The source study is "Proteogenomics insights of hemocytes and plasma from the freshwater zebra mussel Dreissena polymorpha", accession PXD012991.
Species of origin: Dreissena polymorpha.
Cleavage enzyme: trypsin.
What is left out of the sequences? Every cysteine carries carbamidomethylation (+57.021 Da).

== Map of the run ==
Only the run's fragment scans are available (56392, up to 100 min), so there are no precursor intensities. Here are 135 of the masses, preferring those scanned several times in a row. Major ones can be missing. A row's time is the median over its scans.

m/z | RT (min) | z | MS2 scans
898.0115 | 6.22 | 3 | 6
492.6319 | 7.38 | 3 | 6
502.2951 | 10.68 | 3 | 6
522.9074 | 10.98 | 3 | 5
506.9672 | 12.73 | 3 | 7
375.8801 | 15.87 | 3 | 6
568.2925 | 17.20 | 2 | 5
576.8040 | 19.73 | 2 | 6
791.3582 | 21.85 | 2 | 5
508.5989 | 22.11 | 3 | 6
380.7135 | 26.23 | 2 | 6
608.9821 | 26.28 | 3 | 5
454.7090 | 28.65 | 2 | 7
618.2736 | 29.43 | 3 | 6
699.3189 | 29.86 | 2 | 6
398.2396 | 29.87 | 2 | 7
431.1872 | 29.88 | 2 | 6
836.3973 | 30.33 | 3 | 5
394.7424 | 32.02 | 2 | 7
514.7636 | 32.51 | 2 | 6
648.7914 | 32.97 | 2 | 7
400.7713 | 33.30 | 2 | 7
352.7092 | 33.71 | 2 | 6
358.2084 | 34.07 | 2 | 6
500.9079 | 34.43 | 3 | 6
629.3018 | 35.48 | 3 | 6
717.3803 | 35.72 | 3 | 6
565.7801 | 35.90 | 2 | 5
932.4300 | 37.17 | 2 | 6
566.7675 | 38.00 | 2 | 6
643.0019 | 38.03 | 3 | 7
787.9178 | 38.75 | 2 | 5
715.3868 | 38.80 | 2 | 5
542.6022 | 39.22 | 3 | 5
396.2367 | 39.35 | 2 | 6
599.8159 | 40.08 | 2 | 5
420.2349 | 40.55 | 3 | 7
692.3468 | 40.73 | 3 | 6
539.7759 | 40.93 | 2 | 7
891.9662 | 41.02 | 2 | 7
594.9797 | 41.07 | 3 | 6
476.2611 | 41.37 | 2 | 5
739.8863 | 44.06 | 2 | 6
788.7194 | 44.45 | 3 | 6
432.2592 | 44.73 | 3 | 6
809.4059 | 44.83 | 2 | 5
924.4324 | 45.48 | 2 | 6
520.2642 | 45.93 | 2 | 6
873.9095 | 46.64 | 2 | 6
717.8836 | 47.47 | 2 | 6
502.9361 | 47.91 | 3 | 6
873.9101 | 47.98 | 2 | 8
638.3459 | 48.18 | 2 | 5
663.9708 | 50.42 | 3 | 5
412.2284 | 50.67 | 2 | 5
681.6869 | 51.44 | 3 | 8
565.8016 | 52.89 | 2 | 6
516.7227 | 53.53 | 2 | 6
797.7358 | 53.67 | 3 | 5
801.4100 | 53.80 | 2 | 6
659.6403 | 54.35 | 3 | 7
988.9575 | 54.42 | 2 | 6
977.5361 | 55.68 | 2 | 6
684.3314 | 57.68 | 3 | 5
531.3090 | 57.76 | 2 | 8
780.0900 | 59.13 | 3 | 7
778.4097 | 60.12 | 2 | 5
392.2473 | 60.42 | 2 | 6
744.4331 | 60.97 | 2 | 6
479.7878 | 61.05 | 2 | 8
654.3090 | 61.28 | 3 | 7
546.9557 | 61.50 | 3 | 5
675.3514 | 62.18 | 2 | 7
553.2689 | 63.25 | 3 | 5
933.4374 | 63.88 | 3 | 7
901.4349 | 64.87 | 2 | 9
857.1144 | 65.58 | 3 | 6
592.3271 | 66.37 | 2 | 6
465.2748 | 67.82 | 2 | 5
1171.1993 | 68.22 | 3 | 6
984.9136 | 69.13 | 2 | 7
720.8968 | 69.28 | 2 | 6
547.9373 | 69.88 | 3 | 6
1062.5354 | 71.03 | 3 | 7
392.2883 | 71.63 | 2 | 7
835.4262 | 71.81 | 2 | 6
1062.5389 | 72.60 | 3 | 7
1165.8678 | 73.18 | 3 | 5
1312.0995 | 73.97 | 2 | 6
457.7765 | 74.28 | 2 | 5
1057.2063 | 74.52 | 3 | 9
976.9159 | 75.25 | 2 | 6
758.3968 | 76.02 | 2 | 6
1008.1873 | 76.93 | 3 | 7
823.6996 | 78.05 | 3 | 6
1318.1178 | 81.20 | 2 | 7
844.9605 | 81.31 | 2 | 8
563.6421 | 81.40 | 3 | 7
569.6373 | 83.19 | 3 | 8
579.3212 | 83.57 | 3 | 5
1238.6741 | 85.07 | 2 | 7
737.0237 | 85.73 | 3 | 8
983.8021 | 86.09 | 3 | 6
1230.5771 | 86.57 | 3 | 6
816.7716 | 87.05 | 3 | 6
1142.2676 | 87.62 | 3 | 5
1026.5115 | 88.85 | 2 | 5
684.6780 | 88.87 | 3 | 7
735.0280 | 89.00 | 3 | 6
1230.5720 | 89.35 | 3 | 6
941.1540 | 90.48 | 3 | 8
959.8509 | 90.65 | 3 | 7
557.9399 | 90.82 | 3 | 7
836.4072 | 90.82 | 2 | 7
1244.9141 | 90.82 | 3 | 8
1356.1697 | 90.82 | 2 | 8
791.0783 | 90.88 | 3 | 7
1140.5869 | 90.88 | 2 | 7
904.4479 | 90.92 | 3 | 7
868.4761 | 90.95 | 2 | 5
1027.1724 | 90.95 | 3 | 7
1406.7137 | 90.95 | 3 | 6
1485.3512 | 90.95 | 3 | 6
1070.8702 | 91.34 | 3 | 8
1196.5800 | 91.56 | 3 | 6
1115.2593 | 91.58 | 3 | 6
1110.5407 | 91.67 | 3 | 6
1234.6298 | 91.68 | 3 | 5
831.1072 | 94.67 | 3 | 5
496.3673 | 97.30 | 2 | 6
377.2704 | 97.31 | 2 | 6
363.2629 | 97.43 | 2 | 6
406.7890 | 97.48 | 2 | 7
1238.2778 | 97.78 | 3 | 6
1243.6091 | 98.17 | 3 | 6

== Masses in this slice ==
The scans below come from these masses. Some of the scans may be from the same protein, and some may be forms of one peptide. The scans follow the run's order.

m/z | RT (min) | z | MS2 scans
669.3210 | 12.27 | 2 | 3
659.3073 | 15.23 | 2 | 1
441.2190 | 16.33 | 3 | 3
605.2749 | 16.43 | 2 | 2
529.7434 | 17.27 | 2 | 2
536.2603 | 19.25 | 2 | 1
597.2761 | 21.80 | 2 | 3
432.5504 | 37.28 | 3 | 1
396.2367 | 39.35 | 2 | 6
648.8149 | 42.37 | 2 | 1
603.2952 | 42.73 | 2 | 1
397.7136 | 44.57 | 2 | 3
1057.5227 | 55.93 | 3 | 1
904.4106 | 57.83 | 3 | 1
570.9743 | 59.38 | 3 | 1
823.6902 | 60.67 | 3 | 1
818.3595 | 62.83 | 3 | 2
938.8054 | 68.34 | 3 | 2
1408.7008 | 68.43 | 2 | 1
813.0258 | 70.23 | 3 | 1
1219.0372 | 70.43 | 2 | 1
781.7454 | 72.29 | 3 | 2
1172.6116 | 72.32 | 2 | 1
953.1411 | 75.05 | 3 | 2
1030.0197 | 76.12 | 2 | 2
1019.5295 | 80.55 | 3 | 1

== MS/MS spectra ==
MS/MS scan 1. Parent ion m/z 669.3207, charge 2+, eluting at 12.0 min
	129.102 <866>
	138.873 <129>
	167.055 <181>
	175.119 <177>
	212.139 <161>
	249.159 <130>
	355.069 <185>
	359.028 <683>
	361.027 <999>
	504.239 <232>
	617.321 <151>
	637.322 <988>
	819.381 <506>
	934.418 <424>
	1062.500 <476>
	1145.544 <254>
Fragment matches: 637.322 p-CH4SO++, 819.381 y7, 1062.500 y9, 934.418 y8, 1145.544 y10-CH4SO, 504.239 y4, 175.119 y1, 212.139 b2-CH4SO
Top hit: KM[Oxidation]KDSLDEAER [99%]
From: Calreticulin (DPMN_030533, A0A9D4RI67)

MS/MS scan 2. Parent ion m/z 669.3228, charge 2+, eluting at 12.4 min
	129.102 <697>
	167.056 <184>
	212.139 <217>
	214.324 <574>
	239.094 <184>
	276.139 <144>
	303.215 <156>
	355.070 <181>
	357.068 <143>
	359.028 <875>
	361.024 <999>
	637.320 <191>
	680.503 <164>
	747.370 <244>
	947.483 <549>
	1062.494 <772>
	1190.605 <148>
Fragment matches: 129.102 y1-H2O, 947.483 y8, 747.370 y6, 212.139 b2-CH4SO, 303.215 y2, 1190.605 y10, 276.139 b2
Top hit: M[Oxidation]KDSLDEAERK [99%]
From: Calreticulin (DPMN_030533, A0A9D4RI67)

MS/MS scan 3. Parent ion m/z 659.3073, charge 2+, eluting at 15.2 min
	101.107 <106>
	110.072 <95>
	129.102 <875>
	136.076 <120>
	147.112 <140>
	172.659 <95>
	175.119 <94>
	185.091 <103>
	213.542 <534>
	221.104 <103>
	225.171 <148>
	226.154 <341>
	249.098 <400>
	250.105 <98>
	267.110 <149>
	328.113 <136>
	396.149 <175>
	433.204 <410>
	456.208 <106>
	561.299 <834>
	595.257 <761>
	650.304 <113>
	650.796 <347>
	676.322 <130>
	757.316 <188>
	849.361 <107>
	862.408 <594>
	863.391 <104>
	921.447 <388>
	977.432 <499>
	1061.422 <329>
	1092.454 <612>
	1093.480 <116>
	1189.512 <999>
Fragment matches: 1189.512 y9, 129.102 y1-H2O, 561.299 y4, 595.257 y9++, 1092.454 y8, 862.408 y6, 977.432 y7, 650.796 p-NH3++, 226.154 b2, 757.316 b6, 147.112 y1, 328.113 int. PDD, 676.322 y5, 650.304 p-H2O++, 456.208 b4, 101.107 a1
Top hit: KPDDWDEREK [99%]
From: Calreticulin (DPMN_030533, A0A9D4RI67)

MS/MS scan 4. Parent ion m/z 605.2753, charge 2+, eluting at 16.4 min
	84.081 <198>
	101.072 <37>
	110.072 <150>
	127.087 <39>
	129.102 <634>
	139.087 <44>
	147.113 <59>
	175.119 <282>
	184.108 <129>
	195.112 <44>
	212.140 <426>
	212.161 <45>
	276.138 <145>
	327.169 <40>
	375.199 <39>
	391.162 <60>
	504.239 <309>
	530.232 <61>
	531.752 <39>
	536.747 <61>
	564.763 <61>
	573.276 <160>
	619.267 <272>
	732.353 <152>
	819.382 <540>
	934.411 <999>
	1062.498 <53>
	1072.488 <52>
Relative to scan 1, this peptide measures about 128.09 Da lighter. Shared peaks include scan 1's y1, y4, y7, y8 and y9.
Fragment matches: 934.411 y8, 819.382 y7, 212.140 b2-CH4SO, 504.239 y4, 175.119 y1, 619.267 y5, 84.081 immonium K-NH3, 573.276 b5-H2O, 732.353 y6, 276.138 b2, 391.162 b3, 1062.498 y9, 531.752 y9++, 375.199 y3
Top hit: M[Oxidation]KDSLDEAER [99%]
From: Calreticulin (DPMN_030533, A0A9D4RI67)

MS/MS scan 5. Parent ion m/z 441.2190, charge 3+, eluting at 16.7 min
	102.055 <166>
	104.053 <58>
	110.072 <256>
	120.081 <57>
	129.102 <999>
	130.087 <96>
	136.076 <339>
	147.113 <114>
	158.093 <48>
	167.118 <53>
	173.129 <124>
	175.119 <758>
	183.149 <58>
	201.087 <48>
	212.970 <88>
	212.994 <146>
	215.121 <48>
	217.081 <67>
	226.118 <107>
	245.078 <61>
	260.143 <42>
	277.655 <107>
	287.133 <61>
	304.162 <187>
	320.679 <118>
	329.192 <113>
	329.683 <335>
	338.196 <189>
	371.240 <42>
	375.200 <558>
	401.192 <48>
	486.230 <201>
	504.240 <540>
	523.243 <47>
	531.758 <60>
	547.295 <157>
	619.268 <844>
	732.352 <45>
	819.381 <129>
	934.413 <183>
Relative to scan 1, this peptide measures about 15.99 Da lighter. Shared peaks include scan 1's y1, y4, y7 and y8.
Fragment matches: 619.268 y5, 175.119 y1, 375.200 y3, 504.240 y4, 486.230 y4-H2O, 304.162 y2, 934.413 y8, 102.055 immonium E, 819.381 y7, 217.081 int. DE-CO, 245.078 int. DE, 287.133 y2-NH3, 531.758 y9++, 104.053 immonium M, 401.192 b7-NH3++, 158.093 y1-NH3, 201.087 int. EA, 523.243 y9-NH3++, 732.352 y6, 260.143 b2
Top hit: KMKDSLDEAER [99%]
From: Calreticulin (DPMN_030533, A0A9D4RI67)

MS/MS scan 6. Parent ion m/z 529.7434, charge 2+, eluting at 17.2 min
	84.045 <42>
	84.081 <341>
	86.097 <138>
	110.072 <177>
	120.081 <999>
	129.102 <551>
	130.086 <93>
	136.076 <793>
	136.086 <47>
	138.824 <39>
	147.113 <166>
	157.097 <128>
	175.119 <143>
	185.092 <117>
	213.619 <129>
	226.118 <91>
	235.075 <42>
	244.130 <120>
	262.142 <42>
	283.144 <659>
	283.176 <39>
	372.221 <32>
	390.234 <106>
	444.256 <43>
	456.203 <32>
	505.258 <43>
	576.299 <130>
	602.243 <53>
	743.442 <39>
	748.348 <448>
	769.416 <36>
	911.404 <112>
Fragment matches: 120.081 immonium F, 136.076 immonium Y, 283.144 a2, 129.102 y1-H2O, 748.348 y7, 84.081 immonium K-NH3, 147.113 y1, 576.299 y5, 244.130 y2-H2O, 911.404 y8, 390.234 y3, 130.086 y1-NH3, 505.258 y4, 262.142 y2, 372.221 y3-H2O, 456.203 y8++
Top hit: FYGDADKDK [99%]
From: Calreticulin (DPMN_030533, A0A9D4RI67)

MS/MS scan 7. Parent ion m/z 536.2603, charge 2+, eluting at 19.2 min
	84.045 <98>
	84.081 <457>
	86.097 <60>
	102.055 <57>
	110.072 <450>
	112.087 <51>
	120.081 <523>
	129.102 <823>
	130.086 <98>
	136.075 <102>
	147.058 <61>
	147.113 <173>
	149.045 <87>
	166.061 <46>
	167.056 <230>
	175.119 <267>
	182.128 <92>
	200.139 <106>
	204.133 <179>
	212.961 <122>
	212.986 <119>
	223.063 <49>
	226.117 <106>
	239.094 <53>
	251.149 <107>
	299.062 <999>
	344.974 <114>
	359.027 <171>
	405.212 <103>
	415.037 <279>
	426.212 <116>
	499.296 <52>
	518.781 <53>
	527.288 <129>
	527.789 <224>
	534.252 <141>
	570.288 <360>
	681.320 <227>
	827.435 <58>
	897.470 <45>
Fragment matches: 129.102 y1-H2O, 120.081 immonium F, 84.081 immonium K-NH3, 681.320 y6, 204.133 y2, 147.113 y1, 534.252 y5, 405.212 y7++, 130.086 y1-NH3, 84.045 immonium E-H2O, 102.055 immonium E
Top hit: FDKFSNEGK [95%]
From: Calreticulin (DPMN_030533, A0A9D4RI67)

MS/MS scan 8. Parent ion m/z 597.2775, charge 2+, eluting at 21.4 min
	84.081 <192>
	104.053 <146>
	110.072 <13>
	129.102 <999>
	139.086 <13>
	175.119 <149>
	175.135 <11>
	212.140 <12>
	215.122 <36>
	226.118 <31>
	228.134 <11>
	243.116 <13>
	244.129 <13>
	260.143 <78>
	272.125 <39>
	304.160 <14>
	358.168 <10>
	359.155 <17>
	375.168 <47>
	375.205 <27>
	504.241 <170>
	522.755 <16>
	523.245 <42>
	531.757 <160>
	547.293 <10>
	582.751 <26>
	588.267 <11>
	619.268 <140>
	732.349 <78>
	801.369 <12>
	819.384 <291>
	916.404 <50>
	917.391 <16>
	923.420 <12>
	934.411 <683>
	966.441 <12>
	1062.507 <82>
Compared with scan 4, the neutral mass is about 16.00 Da lighter. Shared peaks include scan 4's y1, y4, y5, y6, y7, y8, y9 and y9++. Moved by the same mass: that scan's b2 to 260.143, b3 to 375.168.
Fragment matches: 934.411 y8, 819.384 y7, 84.081 immonium K-NH3, 504.241 y4, 531.757 y9++, 175.119 y1, 104.053 immonium M, 619.268 y5, 1062.507 y9, 260.143 b2, 732.349 y6, 916.404 y8-H2O, 375.168 b3, 523.245 y9-NH3++, 917.391 y8-NH3, 522.755 y9-H2O++, 304.160 y2, 244.129 int. KD, 243.116 b2-NH3, 801.369 y7-H2O, 588.267 p-H2O++, 358.168 y3-NH3
Top hit: MKDSLDEAER [99%]
From: Calreticulin (DPMN_030533, A0A9D4RI67)

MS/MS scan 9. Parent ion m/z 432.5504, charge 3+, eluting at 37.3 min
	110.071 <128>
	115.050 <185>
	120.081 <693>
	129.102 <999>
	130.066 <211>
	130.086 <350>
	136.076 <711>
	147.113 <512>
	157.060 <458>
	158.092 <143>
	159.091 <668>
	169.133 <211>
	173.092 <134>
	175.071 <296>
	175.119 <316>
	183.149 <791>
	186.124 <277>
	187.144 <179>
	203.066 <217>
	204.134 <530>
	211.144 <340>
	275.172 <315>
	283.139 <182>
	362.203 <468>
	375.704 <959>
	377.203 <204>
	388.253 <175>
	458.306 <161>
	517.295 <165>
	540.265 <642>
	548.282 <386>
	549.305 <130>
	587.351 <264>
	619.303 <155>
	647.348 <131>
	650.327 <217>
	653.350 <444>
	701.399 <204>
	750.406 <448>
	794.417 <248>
Fragment matches: 129.102 y1-H2O, 120.081 immonium F, 159.091 immonium W, 204.134 y2, 147.113 y1, 362.203 y4, 548.282 y5, 130.086 y1-NH3, 275.172 y3, 175.071 a2, 186.124 y2-H2O, 794.417 y7, 203.066 b2, 173.092 y4-NH3++, 647.348 y6
Top hit: SDNGKFVWSAGK [99%]
From: Calreticulin (DPMN_030533, A0A9D4RI67)

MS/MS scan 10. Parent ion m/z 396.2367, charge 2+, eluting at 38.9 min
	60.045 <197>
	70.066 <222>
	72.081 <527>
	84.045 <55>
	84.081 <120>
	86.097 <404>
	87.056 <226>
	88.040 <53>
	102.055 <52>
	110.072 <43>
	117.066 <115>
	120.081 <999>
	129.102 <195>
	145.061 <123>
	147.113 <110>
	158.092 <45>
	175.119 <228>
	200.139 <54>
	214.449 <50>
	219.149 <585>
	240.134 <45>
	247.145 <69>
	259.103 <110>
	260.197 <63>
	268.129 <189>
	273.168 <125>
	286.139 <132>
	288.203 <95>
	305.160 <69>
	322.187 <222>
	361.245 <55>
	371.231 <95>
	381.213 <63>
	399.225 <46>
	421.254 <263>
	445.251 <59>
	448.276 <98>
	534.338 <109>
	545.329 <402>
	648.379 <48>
Fragment matches: 120.081 immonium F, 219.149 a2, 72.081 immonium V, 86.097 immonium L/I, 545.329 y5, 70.066 immonium P, 60.045 immonium S, 129.102 y1-H2O, 268.129 int. PST-H2O, 286.139 int. PST, 273.168 y5++, 84.081 immonium K-NH3, 147.113 y1, 448.276 y4, 247.145 b2, 260.197 y2, 361.245 y3, 399.225 int. PSTL
Top hit: VFPSTLK [98%]
From: Calreticulin (DPMN_030533, A0A9D4RI67)

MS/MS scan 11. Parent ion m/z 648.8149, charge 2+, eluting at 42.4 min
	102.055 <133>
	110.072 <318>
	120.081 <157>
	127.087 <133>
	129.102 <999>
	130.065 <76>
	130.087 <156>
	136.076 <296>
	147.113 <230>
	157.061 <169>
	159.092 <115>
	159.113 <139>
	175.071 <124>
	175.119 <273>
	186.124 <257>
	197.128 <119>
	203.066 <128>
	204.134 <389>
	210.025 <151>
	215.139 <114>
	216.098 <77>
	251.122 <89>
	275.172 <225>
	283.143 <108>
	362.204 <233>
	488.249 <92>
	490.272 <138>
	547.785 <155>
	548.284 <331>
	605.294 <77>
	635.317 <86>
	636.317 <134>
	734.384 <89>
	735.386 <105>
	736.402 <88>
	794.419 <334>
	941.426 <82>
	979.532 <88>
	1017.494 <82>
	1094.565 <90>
Against scan 9, this peptide measures about 0.99 Da heavier. Shared peaks include that scan's b2, y1, y2, y3, y4, y5 and y7.
Fragment matches: 129.102 y1-H2O, 204.134 y2, 794.419 y7, 548.284 y5, 186.124 y2-H2O, 362.204 y4, 147.113 y1, 275.172 y3, 120.081 immonium F, 130.087 y1-NH3, 547.785 y10++, 490.272 y9++, 203.066 b2, 175.071 a2, 159.092 immonium W, 1094.565 y10, 979.532 y9, 216.098 int. SAG, 605.294 y11++
Top hit: SDN[Deamidated]GKFVWSAGK [99%]
From: Calreticulin (DPMN_030533, A0A9D4RI67)

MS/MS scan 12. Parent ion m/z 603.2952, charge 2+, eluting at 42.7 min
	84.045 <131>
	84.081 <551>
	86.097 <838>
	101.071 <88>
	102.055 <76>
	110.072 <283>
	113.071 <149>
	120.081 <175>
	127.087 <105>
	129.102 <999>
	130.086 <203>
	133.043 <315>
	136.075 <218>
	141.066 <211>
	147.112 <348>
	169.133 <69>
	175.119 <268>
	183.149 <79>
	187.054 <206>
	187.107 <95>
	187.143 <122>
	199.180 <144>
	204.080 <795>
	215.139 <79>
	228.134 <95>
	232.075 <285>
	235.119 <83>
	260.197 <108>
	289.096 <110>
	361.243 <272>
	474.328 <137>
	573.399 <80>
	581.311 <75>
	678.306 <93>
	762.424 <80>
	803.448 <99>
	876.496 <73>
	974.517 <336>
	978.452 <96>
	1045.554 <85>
Fragment matches: 129.102 y1-H2O, 86.097 immonium L/I, 204.080 a2, 84.081 immonium K-NH3, 147.112 y1, 974.517 y9, 133.043 a1, 232.075 b2, 361.243 y3, 130.086 y1-NH3, 474.328 y4, 187.143 int. IT-CO, 289.096 b3, 260.197 y2, 803.448 y7, 1045.554 y10, 573.399 y5, 215.139 int. IT
Top hit: CAGNDDVITLK [99%]
From: DNA sliding clamp PCNA (DPMN_027015, A0A9D4LUG0)

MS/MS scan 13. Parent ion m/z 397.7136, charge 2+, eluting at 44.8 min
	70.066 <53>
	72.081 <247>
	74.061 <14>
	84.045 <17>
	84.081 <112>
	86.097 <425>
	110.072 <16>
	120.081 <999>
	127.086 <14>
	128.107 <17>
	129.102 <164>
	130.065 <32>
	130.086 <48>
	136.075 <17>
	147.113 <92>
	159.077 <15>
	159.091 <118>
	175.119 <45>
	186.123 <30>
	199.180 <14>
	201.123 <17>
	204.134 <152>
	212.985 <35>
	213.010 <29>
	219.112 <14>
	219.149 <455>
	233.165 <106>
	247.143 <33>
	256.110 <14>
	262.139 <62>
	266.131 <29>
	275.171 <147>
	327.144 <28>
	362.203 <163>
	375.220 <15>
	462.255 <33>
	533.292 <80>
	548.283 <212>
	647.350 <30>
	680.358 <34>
Relative to scan 9, the neutral mass is about 501.22 Da lighter. Shared peaks include scan 9's y1, y2, y3, y4, y5 and y6.
Fragment matches: 120.081 immonium F, 219.149 a2, 72.081 immonium V, 548.283 y5, 129.102 y1-H2O, 362.203 y4, 204.134 y2, 275.171 y3, 159.091 immonium W, 84.081 immonium K-NH3, 147.113 y1, 130.086 y1-NH3, 247.143 b2, 186.123 y2-H2O, 647.350 y6, 266.131 y5-NH3++, 159.077 int. SA
Top hit: FVWSAGK [99%]
From: Calreticulin (DPMN_030533, A0A9D4RI67)

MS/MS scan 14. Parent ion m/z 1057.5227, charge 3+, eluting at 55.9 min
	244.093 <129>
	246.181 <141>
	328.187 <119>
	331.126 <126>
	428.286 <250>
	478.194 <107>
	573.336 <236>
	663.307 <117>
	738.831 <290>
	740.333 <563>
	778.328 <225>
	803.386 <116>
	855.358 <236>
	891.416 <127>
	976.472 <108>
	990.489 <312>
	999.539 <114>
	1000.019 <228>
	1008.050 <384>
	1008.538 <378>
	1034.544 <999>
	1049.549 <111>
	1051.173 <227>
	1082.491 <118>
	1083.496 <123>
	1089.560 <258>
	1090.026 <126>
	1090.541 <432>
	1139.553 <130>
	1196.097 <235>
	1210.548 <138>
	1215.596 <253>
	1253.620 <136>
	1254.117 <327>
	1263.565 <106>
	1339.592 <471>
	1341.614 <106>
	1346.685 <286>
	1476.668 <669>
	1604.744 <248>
Fragment matches: 1476.668 y13, 740.333 y7, 1339.592 y12, 1254.117 y22++ isotope, 990.489 b9, 738.831 y13++, 1346.685 b12-H2O, 1089.560 b10, 1604.744 y14, 855.358 y8, 1196.097 y21++, 1051.173 p-NH3+++, 778.328 b7, 246.181 y2, 1210.548 y11, 1253.620 y22++, 1139.553 y20++, 244.093 int. NE, 891.416 b8, 1090.026 y19++, 331.126 int. SNE, 1083.496 y10 isotope, 328.187 int. DLV, 1082.491 y10, 663.307 b6, 976.472 y17++, 478.194 b4
Top hit: FSNEGKDLVVQFTVKHEQNIDCGGGYVK with an M+2 precursor [99%]
From: Calreticulin (DPMN_030533, A0A9D4RI67)

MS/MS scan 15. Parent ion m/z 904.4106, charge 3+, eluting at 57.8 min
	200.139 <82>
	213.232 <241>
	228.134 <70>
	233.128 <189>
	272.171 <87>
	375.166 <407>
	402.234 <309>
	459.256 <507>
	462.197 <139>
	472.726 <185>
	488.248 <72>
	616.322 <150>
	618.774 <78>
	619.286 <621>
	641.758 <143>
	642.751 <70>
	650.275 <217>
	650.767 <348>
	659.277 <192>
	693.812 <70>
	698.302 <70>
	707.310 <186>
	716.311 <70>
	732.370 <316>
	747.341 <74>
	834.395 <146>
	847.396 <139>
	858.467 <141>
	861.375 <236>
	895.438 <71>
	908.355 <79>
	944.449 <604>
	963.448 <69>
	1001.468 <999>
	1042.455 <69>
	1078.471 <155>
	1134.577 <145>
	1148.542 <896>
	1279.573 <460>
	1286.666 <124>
Fragment matches: 1001.468 y10, 1148.542 y11, 619.286 y6, 944.449 y9, 459.256 y5, 1279.573 y12, 375.166 int. PYN, 650.767 b11-NH3++, 732.370 y7, 402.234 y4, 650.275 b11-H2O++, 659.277 b11++, 707.310 b12-NH3++, 472.726 y9++, 462.197 int. SPYN, 847.396 y8, 200.139 int. NI-CO, 488.248 int. PYNI, 228.134 int. NI
Top hit: QKEM[Oxidation]HGESPYNIMFGPDICGPGTK with an M+2 precursor [85%]
From: Calreticulin (DPMN_030533, A0A9D4RI67)

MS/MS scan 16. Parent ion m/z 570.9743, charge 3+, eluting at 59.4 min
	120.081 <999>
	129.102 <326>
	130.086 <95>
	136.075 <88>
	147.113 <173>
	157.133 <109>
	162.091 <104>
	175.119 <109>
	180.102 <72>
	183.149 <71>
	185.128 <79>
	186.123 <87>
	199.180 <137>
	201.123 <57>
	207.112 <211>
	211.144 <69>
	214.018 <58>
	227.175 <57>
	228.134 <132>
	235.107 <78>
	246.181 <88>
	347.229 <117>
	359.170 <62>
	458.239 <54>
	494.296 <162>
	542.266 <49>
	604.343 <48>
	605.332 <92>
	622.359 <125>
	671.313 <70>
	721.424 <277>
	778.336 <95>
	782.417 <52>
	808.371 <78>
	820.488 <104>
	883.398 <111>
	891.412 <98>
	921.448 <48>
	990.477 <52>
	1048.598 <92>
Fragment matches: 120.081 immonium F, 129.102 y1-H2O, 721.424 y6, 207.112 a2, 147.113 y1, 494.296 y4, 228.134 int. VQ, 622.359 y5, 347.229 y3, 820.488 y7, 891.412 b8, 778.336 b7, 130.086 y1-NH3, 605.332 y5-NH3, 1048.598 y9, 246.181 y2, 186.123 int. GK, 235.107 b2, 201.123 int. TV, 782.417 y14++, 990.477 b9, 604.343 y5-H2O
Top hit: FSNEGKDLVVQFTVK [99%]
From: Calreticulin (DPMN_030533, A0A9D4RI67)

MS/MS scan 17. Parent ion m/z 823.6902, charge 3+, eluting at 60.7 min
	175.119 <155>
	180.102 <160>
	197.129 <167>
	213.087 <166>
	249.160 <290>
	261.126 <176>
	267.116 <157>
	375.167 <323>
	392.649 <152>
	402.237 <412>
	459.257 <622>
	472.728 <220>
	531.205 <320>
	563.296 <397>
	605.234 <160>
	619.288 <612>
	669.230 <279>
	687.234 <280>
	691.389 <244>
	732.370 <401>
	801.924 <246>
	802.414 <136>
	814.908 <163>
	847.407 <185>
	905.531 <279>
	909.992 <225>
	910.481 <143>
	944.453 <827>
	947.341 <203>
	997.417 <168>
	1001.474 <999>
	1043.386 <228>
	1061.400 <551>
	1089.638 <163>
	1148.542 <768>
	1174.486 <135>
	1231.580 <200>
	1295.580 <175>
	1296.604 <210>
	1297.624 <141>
Fragment matches: 1001.474 y10, 944.453 y9, 1148.542 y11, 459.257 y5, 619.288 y6, 1061.400 b9, 402.237 y4, 732.370 y7, 375.167 int. PYN, 531.205 b9++, 687.234 b6, 669.230 b6-H2O, 1043.386 b9-H2O, 472.728 y9++, 1231.580 y12-CH4SO, 847.407 y8, 261.126 int. PY, 1295.580 y12, 213.087 b2-CH4SO, 392.649 b7++, 1174.486 b10
Top hit: EM[Oxidation]HGESPYNIM[Oxidation]FGPDICGPGTK [99%]
From: Calreticulin (DPMN_030533, A0A9D4RI67)

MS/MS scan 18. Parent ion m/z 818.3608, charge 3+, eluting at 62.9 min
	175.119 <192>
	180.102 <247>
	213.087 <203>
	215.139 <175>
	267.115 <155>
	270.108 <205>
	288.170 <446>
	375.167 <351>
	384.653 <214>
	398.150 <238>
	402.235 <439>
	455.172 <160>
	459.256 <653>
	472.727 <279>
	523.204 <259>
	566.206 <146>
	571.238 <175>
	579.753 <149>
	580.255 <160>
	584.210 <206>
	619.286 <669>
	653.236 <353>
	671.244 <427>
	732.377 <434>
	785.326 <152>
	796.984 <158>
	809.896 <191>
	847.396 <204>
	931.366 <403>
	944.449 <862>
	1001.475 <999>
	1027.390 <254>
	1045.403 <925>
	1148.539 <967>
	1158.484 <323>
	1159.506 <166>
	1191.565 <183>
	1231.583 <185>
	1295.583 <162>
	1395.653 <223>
Against scan 17, this peptide measures about 15.99 Da lighter. Shared peaks include scan 17's y6, y7, y8, y9, y9++, y10, y11 and y12. Shifted by that mass, divided by the ion's charge: that scan's b6 to 671.244, b7++ to 384.653, b9 to 1045.403, b9++ to 523.204, b10 to 1158.484.
Fragment matches: 1001.475 y10, 1148.539 y11, 1045.403 b9, 944.449 y9, 619.286 y6, 459.256 y5, 402.235 y4, 732.377 y7, 671.244 b6, 931.366 b8, 653.236 b6-H2O, 375.167 int. PYN, 1158.484 b10, 472.727 y9++, 523.204 b9++, 1027.390 b9-H2O, 398.150 b3, 384.653 b7++, 584.210 b5, 270.108 int. GPD, 847.396 y8, 213.087 int. PD, 1231.583 y12-CH4SO, 571.238 b10-NH3++, 1295.583 y12, 455.172 b4, 580.255 b10++ isotope, 579.753 b10++, 566.206 b5-H2O
Top hit: EMHGESPYNIM[Oxidation]FGPDICGPGTK [99%]
From: Calreticulin (DPMN_030533, A0A9D4RI67)

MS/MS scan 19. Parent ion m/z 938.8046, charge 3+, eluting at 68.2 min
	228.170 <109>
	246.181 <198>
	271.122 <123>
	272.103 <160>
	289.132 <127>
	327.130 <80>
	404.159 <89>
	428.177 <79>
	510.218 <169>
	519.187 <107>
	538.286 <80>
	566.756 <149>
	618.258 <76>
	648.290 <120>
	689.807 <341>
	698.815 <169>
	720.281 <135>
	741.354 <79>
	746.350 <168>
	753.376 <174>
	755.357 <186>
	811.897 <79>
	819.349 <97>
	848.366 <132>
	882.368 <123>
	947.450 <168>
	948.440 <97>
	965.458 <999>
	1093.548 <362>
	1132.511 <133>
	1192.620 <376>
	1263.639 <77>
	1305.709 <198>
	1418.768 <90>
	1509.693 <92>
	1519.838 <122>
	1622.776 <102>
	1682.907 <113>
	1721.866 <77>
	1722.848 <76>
Fragment matches: 965.458 y8, 1192.620 y10, 1093.548 y9, 689.807 b11-H2O++, 246.181 y2, 1305.709 y11, 755.357 b12++, 753.376 y6, 510.218 b8++, 698.815 b11++, 947.450 y8-H2O, 746.350 b12-H2O++, 272.103 b2-NH3, 566.756 b9++, 720.281 int. PDNTYE, 1132.511 b9, 289.132 b2, 271.122 b2-H2O, 882.368 b7, 1519.838 y13, 648.290 b10++, 1682.907 y14, 228.170 y2-H2O, 519.187 b4, 1622.776 b13, 948.440 y8-NH3, 1509.693 b12, 404.159 b3, 538.286 y4, 327.130 int. PDN, 811.897 b13++, 428.177 int. PDNT, 1721.866 b14, 1263.639 y21++, 618.258 b5
Top hit: CKDDVYTHLYTLIVKPDNTYEVK [99%]
From: Calreticulin (DPMN_030533, A0A9D4RI67)

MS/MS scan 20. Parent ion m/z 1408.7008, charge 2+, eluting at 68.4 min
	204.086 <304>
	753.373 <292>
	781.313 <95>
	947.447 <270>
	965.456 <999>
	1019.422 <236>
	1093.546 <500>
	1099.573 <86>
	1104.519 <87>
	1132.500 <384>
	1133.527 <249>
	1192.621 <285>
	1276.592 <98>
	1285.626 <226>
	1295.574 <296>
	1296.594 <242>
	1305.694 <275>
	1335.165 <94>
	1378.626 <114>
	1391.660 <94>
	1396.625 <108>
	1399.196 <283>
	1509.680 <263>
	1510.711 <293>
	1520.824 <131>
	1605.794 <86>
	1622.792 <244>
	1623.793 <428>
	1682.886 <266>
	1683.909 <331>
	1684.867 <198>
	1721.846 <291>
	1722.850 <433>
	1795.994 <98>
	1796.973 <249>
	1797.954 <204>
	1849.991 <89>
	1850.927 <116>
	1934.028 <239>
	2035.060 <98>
Fragment matches: 965.456 y8, 1093.546 y9, 1722.850 b14 isotope, 1623.793 b13 isotope, 1132.500 b9, 1295.574 b10, 753.373 y6, 1721.846 b14, 1192.621 y10, 1399.196 p-NH3++, 1305.694 y11, 947.447 y8-H2O, 1682.886 y14, 1509.680 b12, 1622.792 b13, 1019.422 b8, 1378.626 b11-H2O, 1396.625 b11, 1795.994 y15, 1276.592 b21-NH3++, 781.313 b6
Top hit: CKDDVYTHLYTLIVKPDNTYEVK with an M+2 precursor [90%]
From: Calreticulin (DPMN_030533, A0A9D4RI67)

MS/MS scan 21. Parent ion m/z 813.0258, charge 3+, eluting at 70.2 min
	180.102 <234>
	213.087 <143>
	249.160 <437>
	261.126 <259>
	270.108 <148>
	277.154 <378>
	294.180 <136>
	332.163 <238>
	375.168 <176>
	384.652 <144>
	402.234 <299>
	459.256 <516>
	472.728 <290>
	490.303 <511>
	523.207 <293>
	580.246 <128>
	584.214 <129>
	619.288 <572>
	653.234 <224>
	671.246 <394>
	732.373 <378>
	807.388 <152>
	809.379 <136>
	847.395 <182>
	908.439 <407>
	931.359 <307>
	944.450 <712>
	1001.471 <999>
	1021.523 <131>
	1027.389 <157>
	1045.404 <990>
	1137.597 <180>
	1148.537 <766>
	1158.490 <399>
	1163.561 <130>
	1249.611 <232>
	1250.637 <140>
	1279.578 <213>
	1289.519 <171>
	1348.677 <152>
Relative to scan 18, the neutral mass is about 16.01 Da lighter. The peaks in common include that scan's y5, y6, y7, y8, y9, y9++, y10 and y11. Shifted by that mass: that scan's y12 to 1279.578.
Fragment matches: 1001.471 y10, 1045.404 b9, 1148.537 y11, 944.450 y9, 619.288 y6, 459.256 y5, 1158.490 b10, 671.246 b6, 732.373 y7, 931.359 b8, 402.234 y4, 523.207 b9++, 472.728 y9++, 653.234 b6-H2O, 1279.578 y12, 847.395 y8, 375.168 int. PYN, 1289.519 b11, 1027.389 b9-H2O, 270.108 int. GPD, 384.652 b7++, 213.087 int. PD, 584.214 b5
Top hit: EMHGESPYNIMFGPDICGPGTK [99%]
From: Calreticulin (DPMN_030533, A0A9D4RI67)

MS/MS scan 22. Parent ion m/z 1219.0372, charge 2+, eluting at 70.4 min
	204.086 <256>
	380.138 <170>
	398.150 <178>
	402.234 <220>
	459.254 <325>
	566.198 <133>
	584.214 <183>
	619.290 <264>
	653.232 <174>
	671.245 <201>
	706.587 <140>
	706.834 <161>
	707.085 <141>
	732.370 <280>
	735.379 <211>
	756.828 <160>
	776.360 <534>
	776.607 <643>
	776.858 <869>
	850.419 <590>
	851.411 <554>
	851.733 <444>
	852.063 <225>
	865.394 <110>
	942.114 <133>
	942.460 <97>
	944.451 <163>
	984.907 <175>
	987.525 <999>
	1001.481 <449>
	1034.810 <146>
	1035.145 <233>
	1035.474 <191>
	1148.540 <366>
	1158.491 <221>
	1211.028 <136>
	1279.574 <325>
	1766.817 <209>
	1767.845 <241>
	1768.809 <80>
The same neutral mass as scan 21, at another charge and at about the same time. The peaks in common include scan 21's y4, y5, y6, y7, y9, y10, y11 and y12.
Fragment matches: 1001.481 y10, 1148.540 y11, 1279.574 y12, 459.254 y5, 732.370 y7, 619.290 y6, 1158.491 b10, 402.234 y4, 1766.817 y16, 671.245 b6, 584.214 b5, 398.150 b3, 653.232 b6-H2O, 380.138 b3-H2O, 944.451 y9, 566.198 b5-H2O
Top hit: EMHGESPYNIMFGPDICGPGTK [99%]
From: Calreticulin (DPMN_030533, A0A9D4RI67)

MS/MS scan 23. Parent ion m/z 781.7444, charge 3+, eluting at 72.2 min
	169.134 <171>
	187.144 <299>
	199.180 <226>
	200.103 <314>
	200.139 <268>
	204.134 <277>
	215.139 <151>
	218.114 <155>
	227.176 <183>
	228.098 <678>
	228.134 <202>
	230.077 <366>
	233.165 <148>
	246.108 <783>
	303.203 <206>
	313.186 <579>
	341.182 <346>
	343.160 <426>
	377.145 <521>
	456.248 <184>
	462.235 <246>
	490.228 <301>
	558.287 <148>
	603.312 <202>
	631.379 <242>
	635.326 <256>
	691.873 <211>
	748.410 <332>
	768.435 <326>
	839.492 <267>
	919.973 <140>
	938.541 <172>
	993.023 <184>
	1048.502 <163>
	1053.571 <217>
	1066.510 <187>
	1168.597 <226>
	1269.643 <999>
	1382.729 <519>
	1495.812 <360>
Fragment matches: 1269.643 y12, 246.108 b3, 228.098 b3-H2O, 377.145 int. FDN, 1382.729 y13, 343.160 int. DNI, 230.077 int. DN, 1495.812 y14, 341.182 b4-H2O, 748.410 y14++, 768.435 y7, 490.228 int. IFDN, 187.144 int. TI-CO, 204.134 y2, 200.139 int. NI-CO, 635.326 y12++, 631.379 y6, 199.180 int. IL-CO, 1168.597 y11, 1053.571 y10, 691.873 y13++, 303.203 y3, 228.134 int. NI, 456.248 int. DNIL, 993.023 y18++, 227.176 int. IL, 938.541 y9, 218.114 a3, 215.139 int. TI
Top hit: SGTIFDNILITDDVAHAEKVGK [99%]
From: Calreticulin (DPMN_030533, A0A9D4RI67)

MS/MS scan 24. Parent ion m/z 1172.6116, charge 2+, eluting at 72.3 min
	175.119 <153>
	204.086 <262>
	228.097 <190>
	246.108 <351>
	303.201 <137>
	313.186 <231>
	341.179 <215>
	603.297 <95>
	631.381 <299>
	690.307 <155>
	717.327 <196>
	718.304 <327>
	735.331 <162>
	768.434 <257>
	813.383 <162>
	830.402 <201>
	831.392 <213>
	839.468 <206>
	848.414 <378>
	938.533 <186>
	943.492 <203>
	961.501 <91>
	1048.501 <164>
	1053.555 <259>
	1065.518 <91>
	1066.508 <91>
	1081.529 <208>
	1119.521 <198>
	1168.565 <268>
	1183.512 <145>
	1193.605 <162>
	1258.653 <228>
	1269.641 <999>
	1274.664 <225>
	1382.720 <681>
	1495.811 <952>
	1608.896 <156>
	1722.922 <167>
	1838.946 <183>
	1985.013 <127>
Fragment matches: 1269.641 y12, 1495.811 y14, 1382.720 y13, 848.414 b8, 246.108 b3, 718.304 b7-NH3, 631.381 y6, 1053.555 y10, 768.434 y7, 341.179 b4-H2O, 831.392 b8-NH3, 839.468 y8, 943.492 b9-H2O, 830.402 b8-H2O, 717.327 b7-H2O, 228.097 b3-H2O, 938.533 y9, 1722.922 y16, 735.331 b7, 1608.896 y15, 303.201 y3, 1985.013 y18, 961.501 b9
Top hit: SGTIFDNILITDDVAHAEKVGK with an M+1 precursor [99%]
From: Calreticulin (DPMN_030533, A0A9D4RI67)

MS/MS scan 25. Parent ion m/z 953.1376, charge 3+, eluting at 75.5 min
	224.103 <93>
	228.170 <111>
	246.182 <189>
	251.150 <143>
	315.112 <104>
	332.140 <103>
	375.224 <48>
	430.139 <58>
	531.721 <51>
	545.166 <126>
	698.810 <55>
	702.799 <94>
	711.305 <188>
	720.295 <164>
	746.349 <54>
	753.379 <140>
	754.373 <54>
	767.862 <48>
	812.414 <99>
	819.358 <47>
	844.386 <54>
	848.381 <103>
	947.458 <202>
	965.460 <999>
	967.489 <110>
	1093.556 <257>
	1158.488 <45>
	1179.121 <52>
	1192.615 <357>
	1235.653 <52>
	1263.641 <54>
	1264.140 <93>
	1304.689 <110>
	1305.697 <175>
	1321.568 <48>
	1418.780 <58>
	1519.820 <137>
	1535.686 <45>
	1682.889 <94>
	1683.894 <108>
Relative to scan 19, this peptide measures about 43.00 Da heavier. The peaks in common include scan 19's y6, y8, y9, y10, y11, y13, y14 and y21++. Moved by the same mass, divided by the ion's charge: that scan's b2 to 332.140, b8++ to 531.721.
Fragment matches: 965.460 y8, 1192.615 y10, 1093.556 y9, 947.458 p-NH3+++, 246.182 y2, 711.305 b11-H2O++, 1305.697 y11, 251.150 int. HL, 753.379 y6, 1519.820 y13, 545.166 b4-NH3, 228.170 y2-H2O, 1683.894 y14 isotope, 315.112 b2-NH3, 332.140 b2, 1682.889 y14, 1264.140 y21++ isotope, 1418.780 y12, 430.139 b3-NH3, 1263.641 y21++, 531.721 b8++, 767.862 b12-H2O++, 1321.568 b10-NH3, 375.224 y3, 1158.488 b9-NH3, 1535.686 b12-NH3
Top hit: CK[Carbamyl]DDVYTHLYTLIVKPDNTYEVK [80%]; else [Carbamyl]-CKDDVYTHLYTLIVKPDNTYEVK [10%]
The fragments leave the site open.
From: Calreticulin (DPMN_030533, A0A9D4RI67)

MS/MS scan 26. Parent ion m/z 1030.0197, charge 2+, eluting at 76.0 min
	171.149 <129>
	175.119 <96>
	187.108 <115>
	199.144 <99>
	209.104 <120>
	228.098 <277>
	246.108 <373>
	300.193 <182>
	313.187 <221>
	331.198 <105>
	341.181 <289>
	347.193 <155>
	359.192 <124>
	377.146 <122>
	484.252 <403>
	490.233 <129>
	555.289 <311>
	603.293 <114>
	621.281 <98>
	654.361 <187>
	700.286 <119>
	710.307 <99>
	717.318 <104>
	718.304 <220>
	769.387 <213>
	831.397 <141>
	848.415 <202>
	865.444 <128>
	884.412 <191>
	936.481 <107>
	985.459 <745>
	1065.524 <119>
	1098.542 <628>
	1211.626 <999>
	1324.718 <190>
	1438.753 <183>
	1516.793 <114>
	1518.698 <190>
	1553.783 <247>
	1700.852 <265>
Against scan 23, this peptide measures about 284.19 Da lighter. The peaks in common include that scan's b3. Shifted by that mass: that scan's y6 to 347.193 (y3 here), y7 to 484.252 (y4 here), y9 to 654.361 (y6 here), y10 to 769.387 (y7 here), y11 to 884.412 (y8 here).
Fragment matches: 1211.626 y11, 985.459 y9, 1098.542 y10, 484.252 y4, 246.108 b3, 555.289 y5, 341.181 b4-H2O, 228.098 b3-H2O, 1700.852 y15, 1553.783 y14, 718.304 b7-NH3, 769.387 y7, 848.415 b8, 884.412 y8, 1324.718 y12, 654.361 y6, 1438.753 y13, 347.193 y3, 831.397 b8-NH3, 490.233 int. IFDN, 359.192 b4, 377.146 int. FDN, 209.104 int. AH, 331.198 a4, 717.318 b7-H2O
Top hit: SGTIFDNILITDDVAHAEK [99%]
From: Calreticulin (DPMN_030533, A0A9D4RI67)

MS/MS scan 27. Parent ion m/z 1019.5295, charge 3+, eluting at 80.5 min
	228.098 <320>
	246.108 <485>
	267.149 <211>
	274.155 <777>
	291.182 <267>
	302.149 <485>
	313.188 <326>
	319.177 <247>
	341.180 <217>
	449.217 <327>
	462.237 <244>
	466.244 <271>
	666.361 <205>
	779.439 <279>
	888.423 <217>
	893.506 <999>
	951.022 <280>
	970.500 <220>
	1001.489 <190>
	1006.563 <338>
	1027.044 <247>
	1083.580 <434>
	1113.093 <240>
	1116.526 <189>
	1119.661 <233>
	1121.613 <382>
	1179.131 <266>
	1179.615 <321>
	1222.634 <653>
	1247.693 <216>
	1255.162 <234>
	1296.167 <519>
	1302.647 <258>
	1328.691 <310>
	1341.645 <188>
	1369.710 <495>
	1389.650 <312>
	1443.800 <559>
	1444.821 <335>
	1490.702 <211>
Fragment matches: nothing assigned
Top hit: unknown

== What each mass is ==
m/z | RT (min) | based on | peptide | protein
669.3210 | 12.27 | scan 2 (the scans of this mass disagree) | M[Oxidation]KDSLDEAERK | Calreticulin (A0A9D4RI67)
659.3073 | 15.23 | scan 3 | KPDDWDEREK | Calreticulin (A0A9D4RI67)
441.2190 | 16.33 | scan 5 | KMKDSLDEAER | Calreticulin (A0A9D4RI67)
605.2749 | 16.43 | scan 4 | M[Oxidation]KDSLDEAER | Calreticulin (A0A9D4RI67)
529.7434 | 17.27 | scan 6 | FYGDADKDK | Calreticulin (A0A9D4RI67)
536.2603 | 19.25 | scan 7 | FDKFSNEGK | Calreticulin (A0A9D4RI67)
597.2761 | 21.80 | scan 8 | MKDSLDEAER | Calreticulin (A0A9D4RI67)
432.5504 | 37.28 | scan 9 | SDNGKFVWSAGK | Calreticulin (A0A9D4RI67)
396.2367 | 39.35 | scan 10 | VFPSTLK | Calreticulin (A0A9D4RI67)
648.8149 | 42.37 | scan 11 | SDN[Deamidated]GKFVWSAGK | Calreticulin (A0A9D4RI67)
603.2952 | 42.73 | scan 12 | CAGNDDVITLK | DNA sliding clamp PCNA (A0A9D4LUG0)
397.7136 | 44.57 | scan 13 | FVWSAGK | Calreticulin (A0A9D4RI67)
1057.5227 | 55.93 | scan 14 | FSNEGKDLVVQFTVKHEQNIDCGGGYVK with an M+2 precursor | Calreticulin (A0A9D4RI67)
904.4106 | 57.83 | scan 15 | QKEM[Oxidation]HGESPYNIMFGPDICGPGTK with an M+2 precursor | Calreticulin (A0A9D4RI67)
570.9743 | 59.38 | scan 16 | FSNEGKDLVVQFTVK | Calreticulin (A0A9D4RI67)
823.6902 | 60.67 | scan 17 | EM[Oxidation]HGESPYNIM[Oxidation]FGPDICGPGTK | Calreticulin (A0A9D4RI67)
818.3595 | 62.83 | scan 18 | EMHGESPYNIM[Oxidation]FGPDICGPGTK | Calreticulin (A0A9D4RI67)
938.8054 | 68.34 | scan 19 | CKDDVYTHLYTLIVKPDNTYEVK | Calreticulin (A0A9D4RI67)
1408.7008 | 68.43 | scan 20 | CKDDVYTHLYTLIVKPDNTYEVK with an M+2 precursor | Calreticulin (A0A9D4RI67)
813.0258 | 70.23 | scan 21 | EMHGESPYNIMFGPDICGPGTK | Calreticulin (A0A9D4RI67)
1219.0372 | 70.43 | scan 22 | EMHGESPYNIMFGPDICGPGTK | Calreticulin (A0A9D4RI67)
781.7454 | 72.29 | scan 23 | SGTIFDNILITDDVAHAEKVGK | Calreticulin (A0A9D4RI67)
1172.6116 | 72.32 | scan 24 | SGTIFDNILITDDVAHAEKVGK with an M+1 precursor | Calreticulin (A0A9D4RI67)
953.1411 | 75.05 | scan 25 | CK[Carbamyl]DDVYTHLYTLIVKPDNTYEVK (site uncertain) | Calreticulin (A0A9D4RI67)
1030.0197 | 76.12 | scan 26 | SGTIFDNILITDDVAHAEK | Calreticulin (A0A9D4RI67)
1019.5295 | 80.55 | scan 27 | not assigned | -

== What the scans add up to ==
- Scans 1, 2, 3, 4, 5, 6, 7, 8, 9, 10, 11, 13, 14, 15, 16, 17, 18, 19, 20, 21, 22, 23, 24, 25 and 26: 16 peptides of Calreticulin (DPMN_030533, A0A9D4RI67). These scans cover residues 45-65, 82-143, 164-186, 216-225, 324-345 and 357-368 of its 416 residues.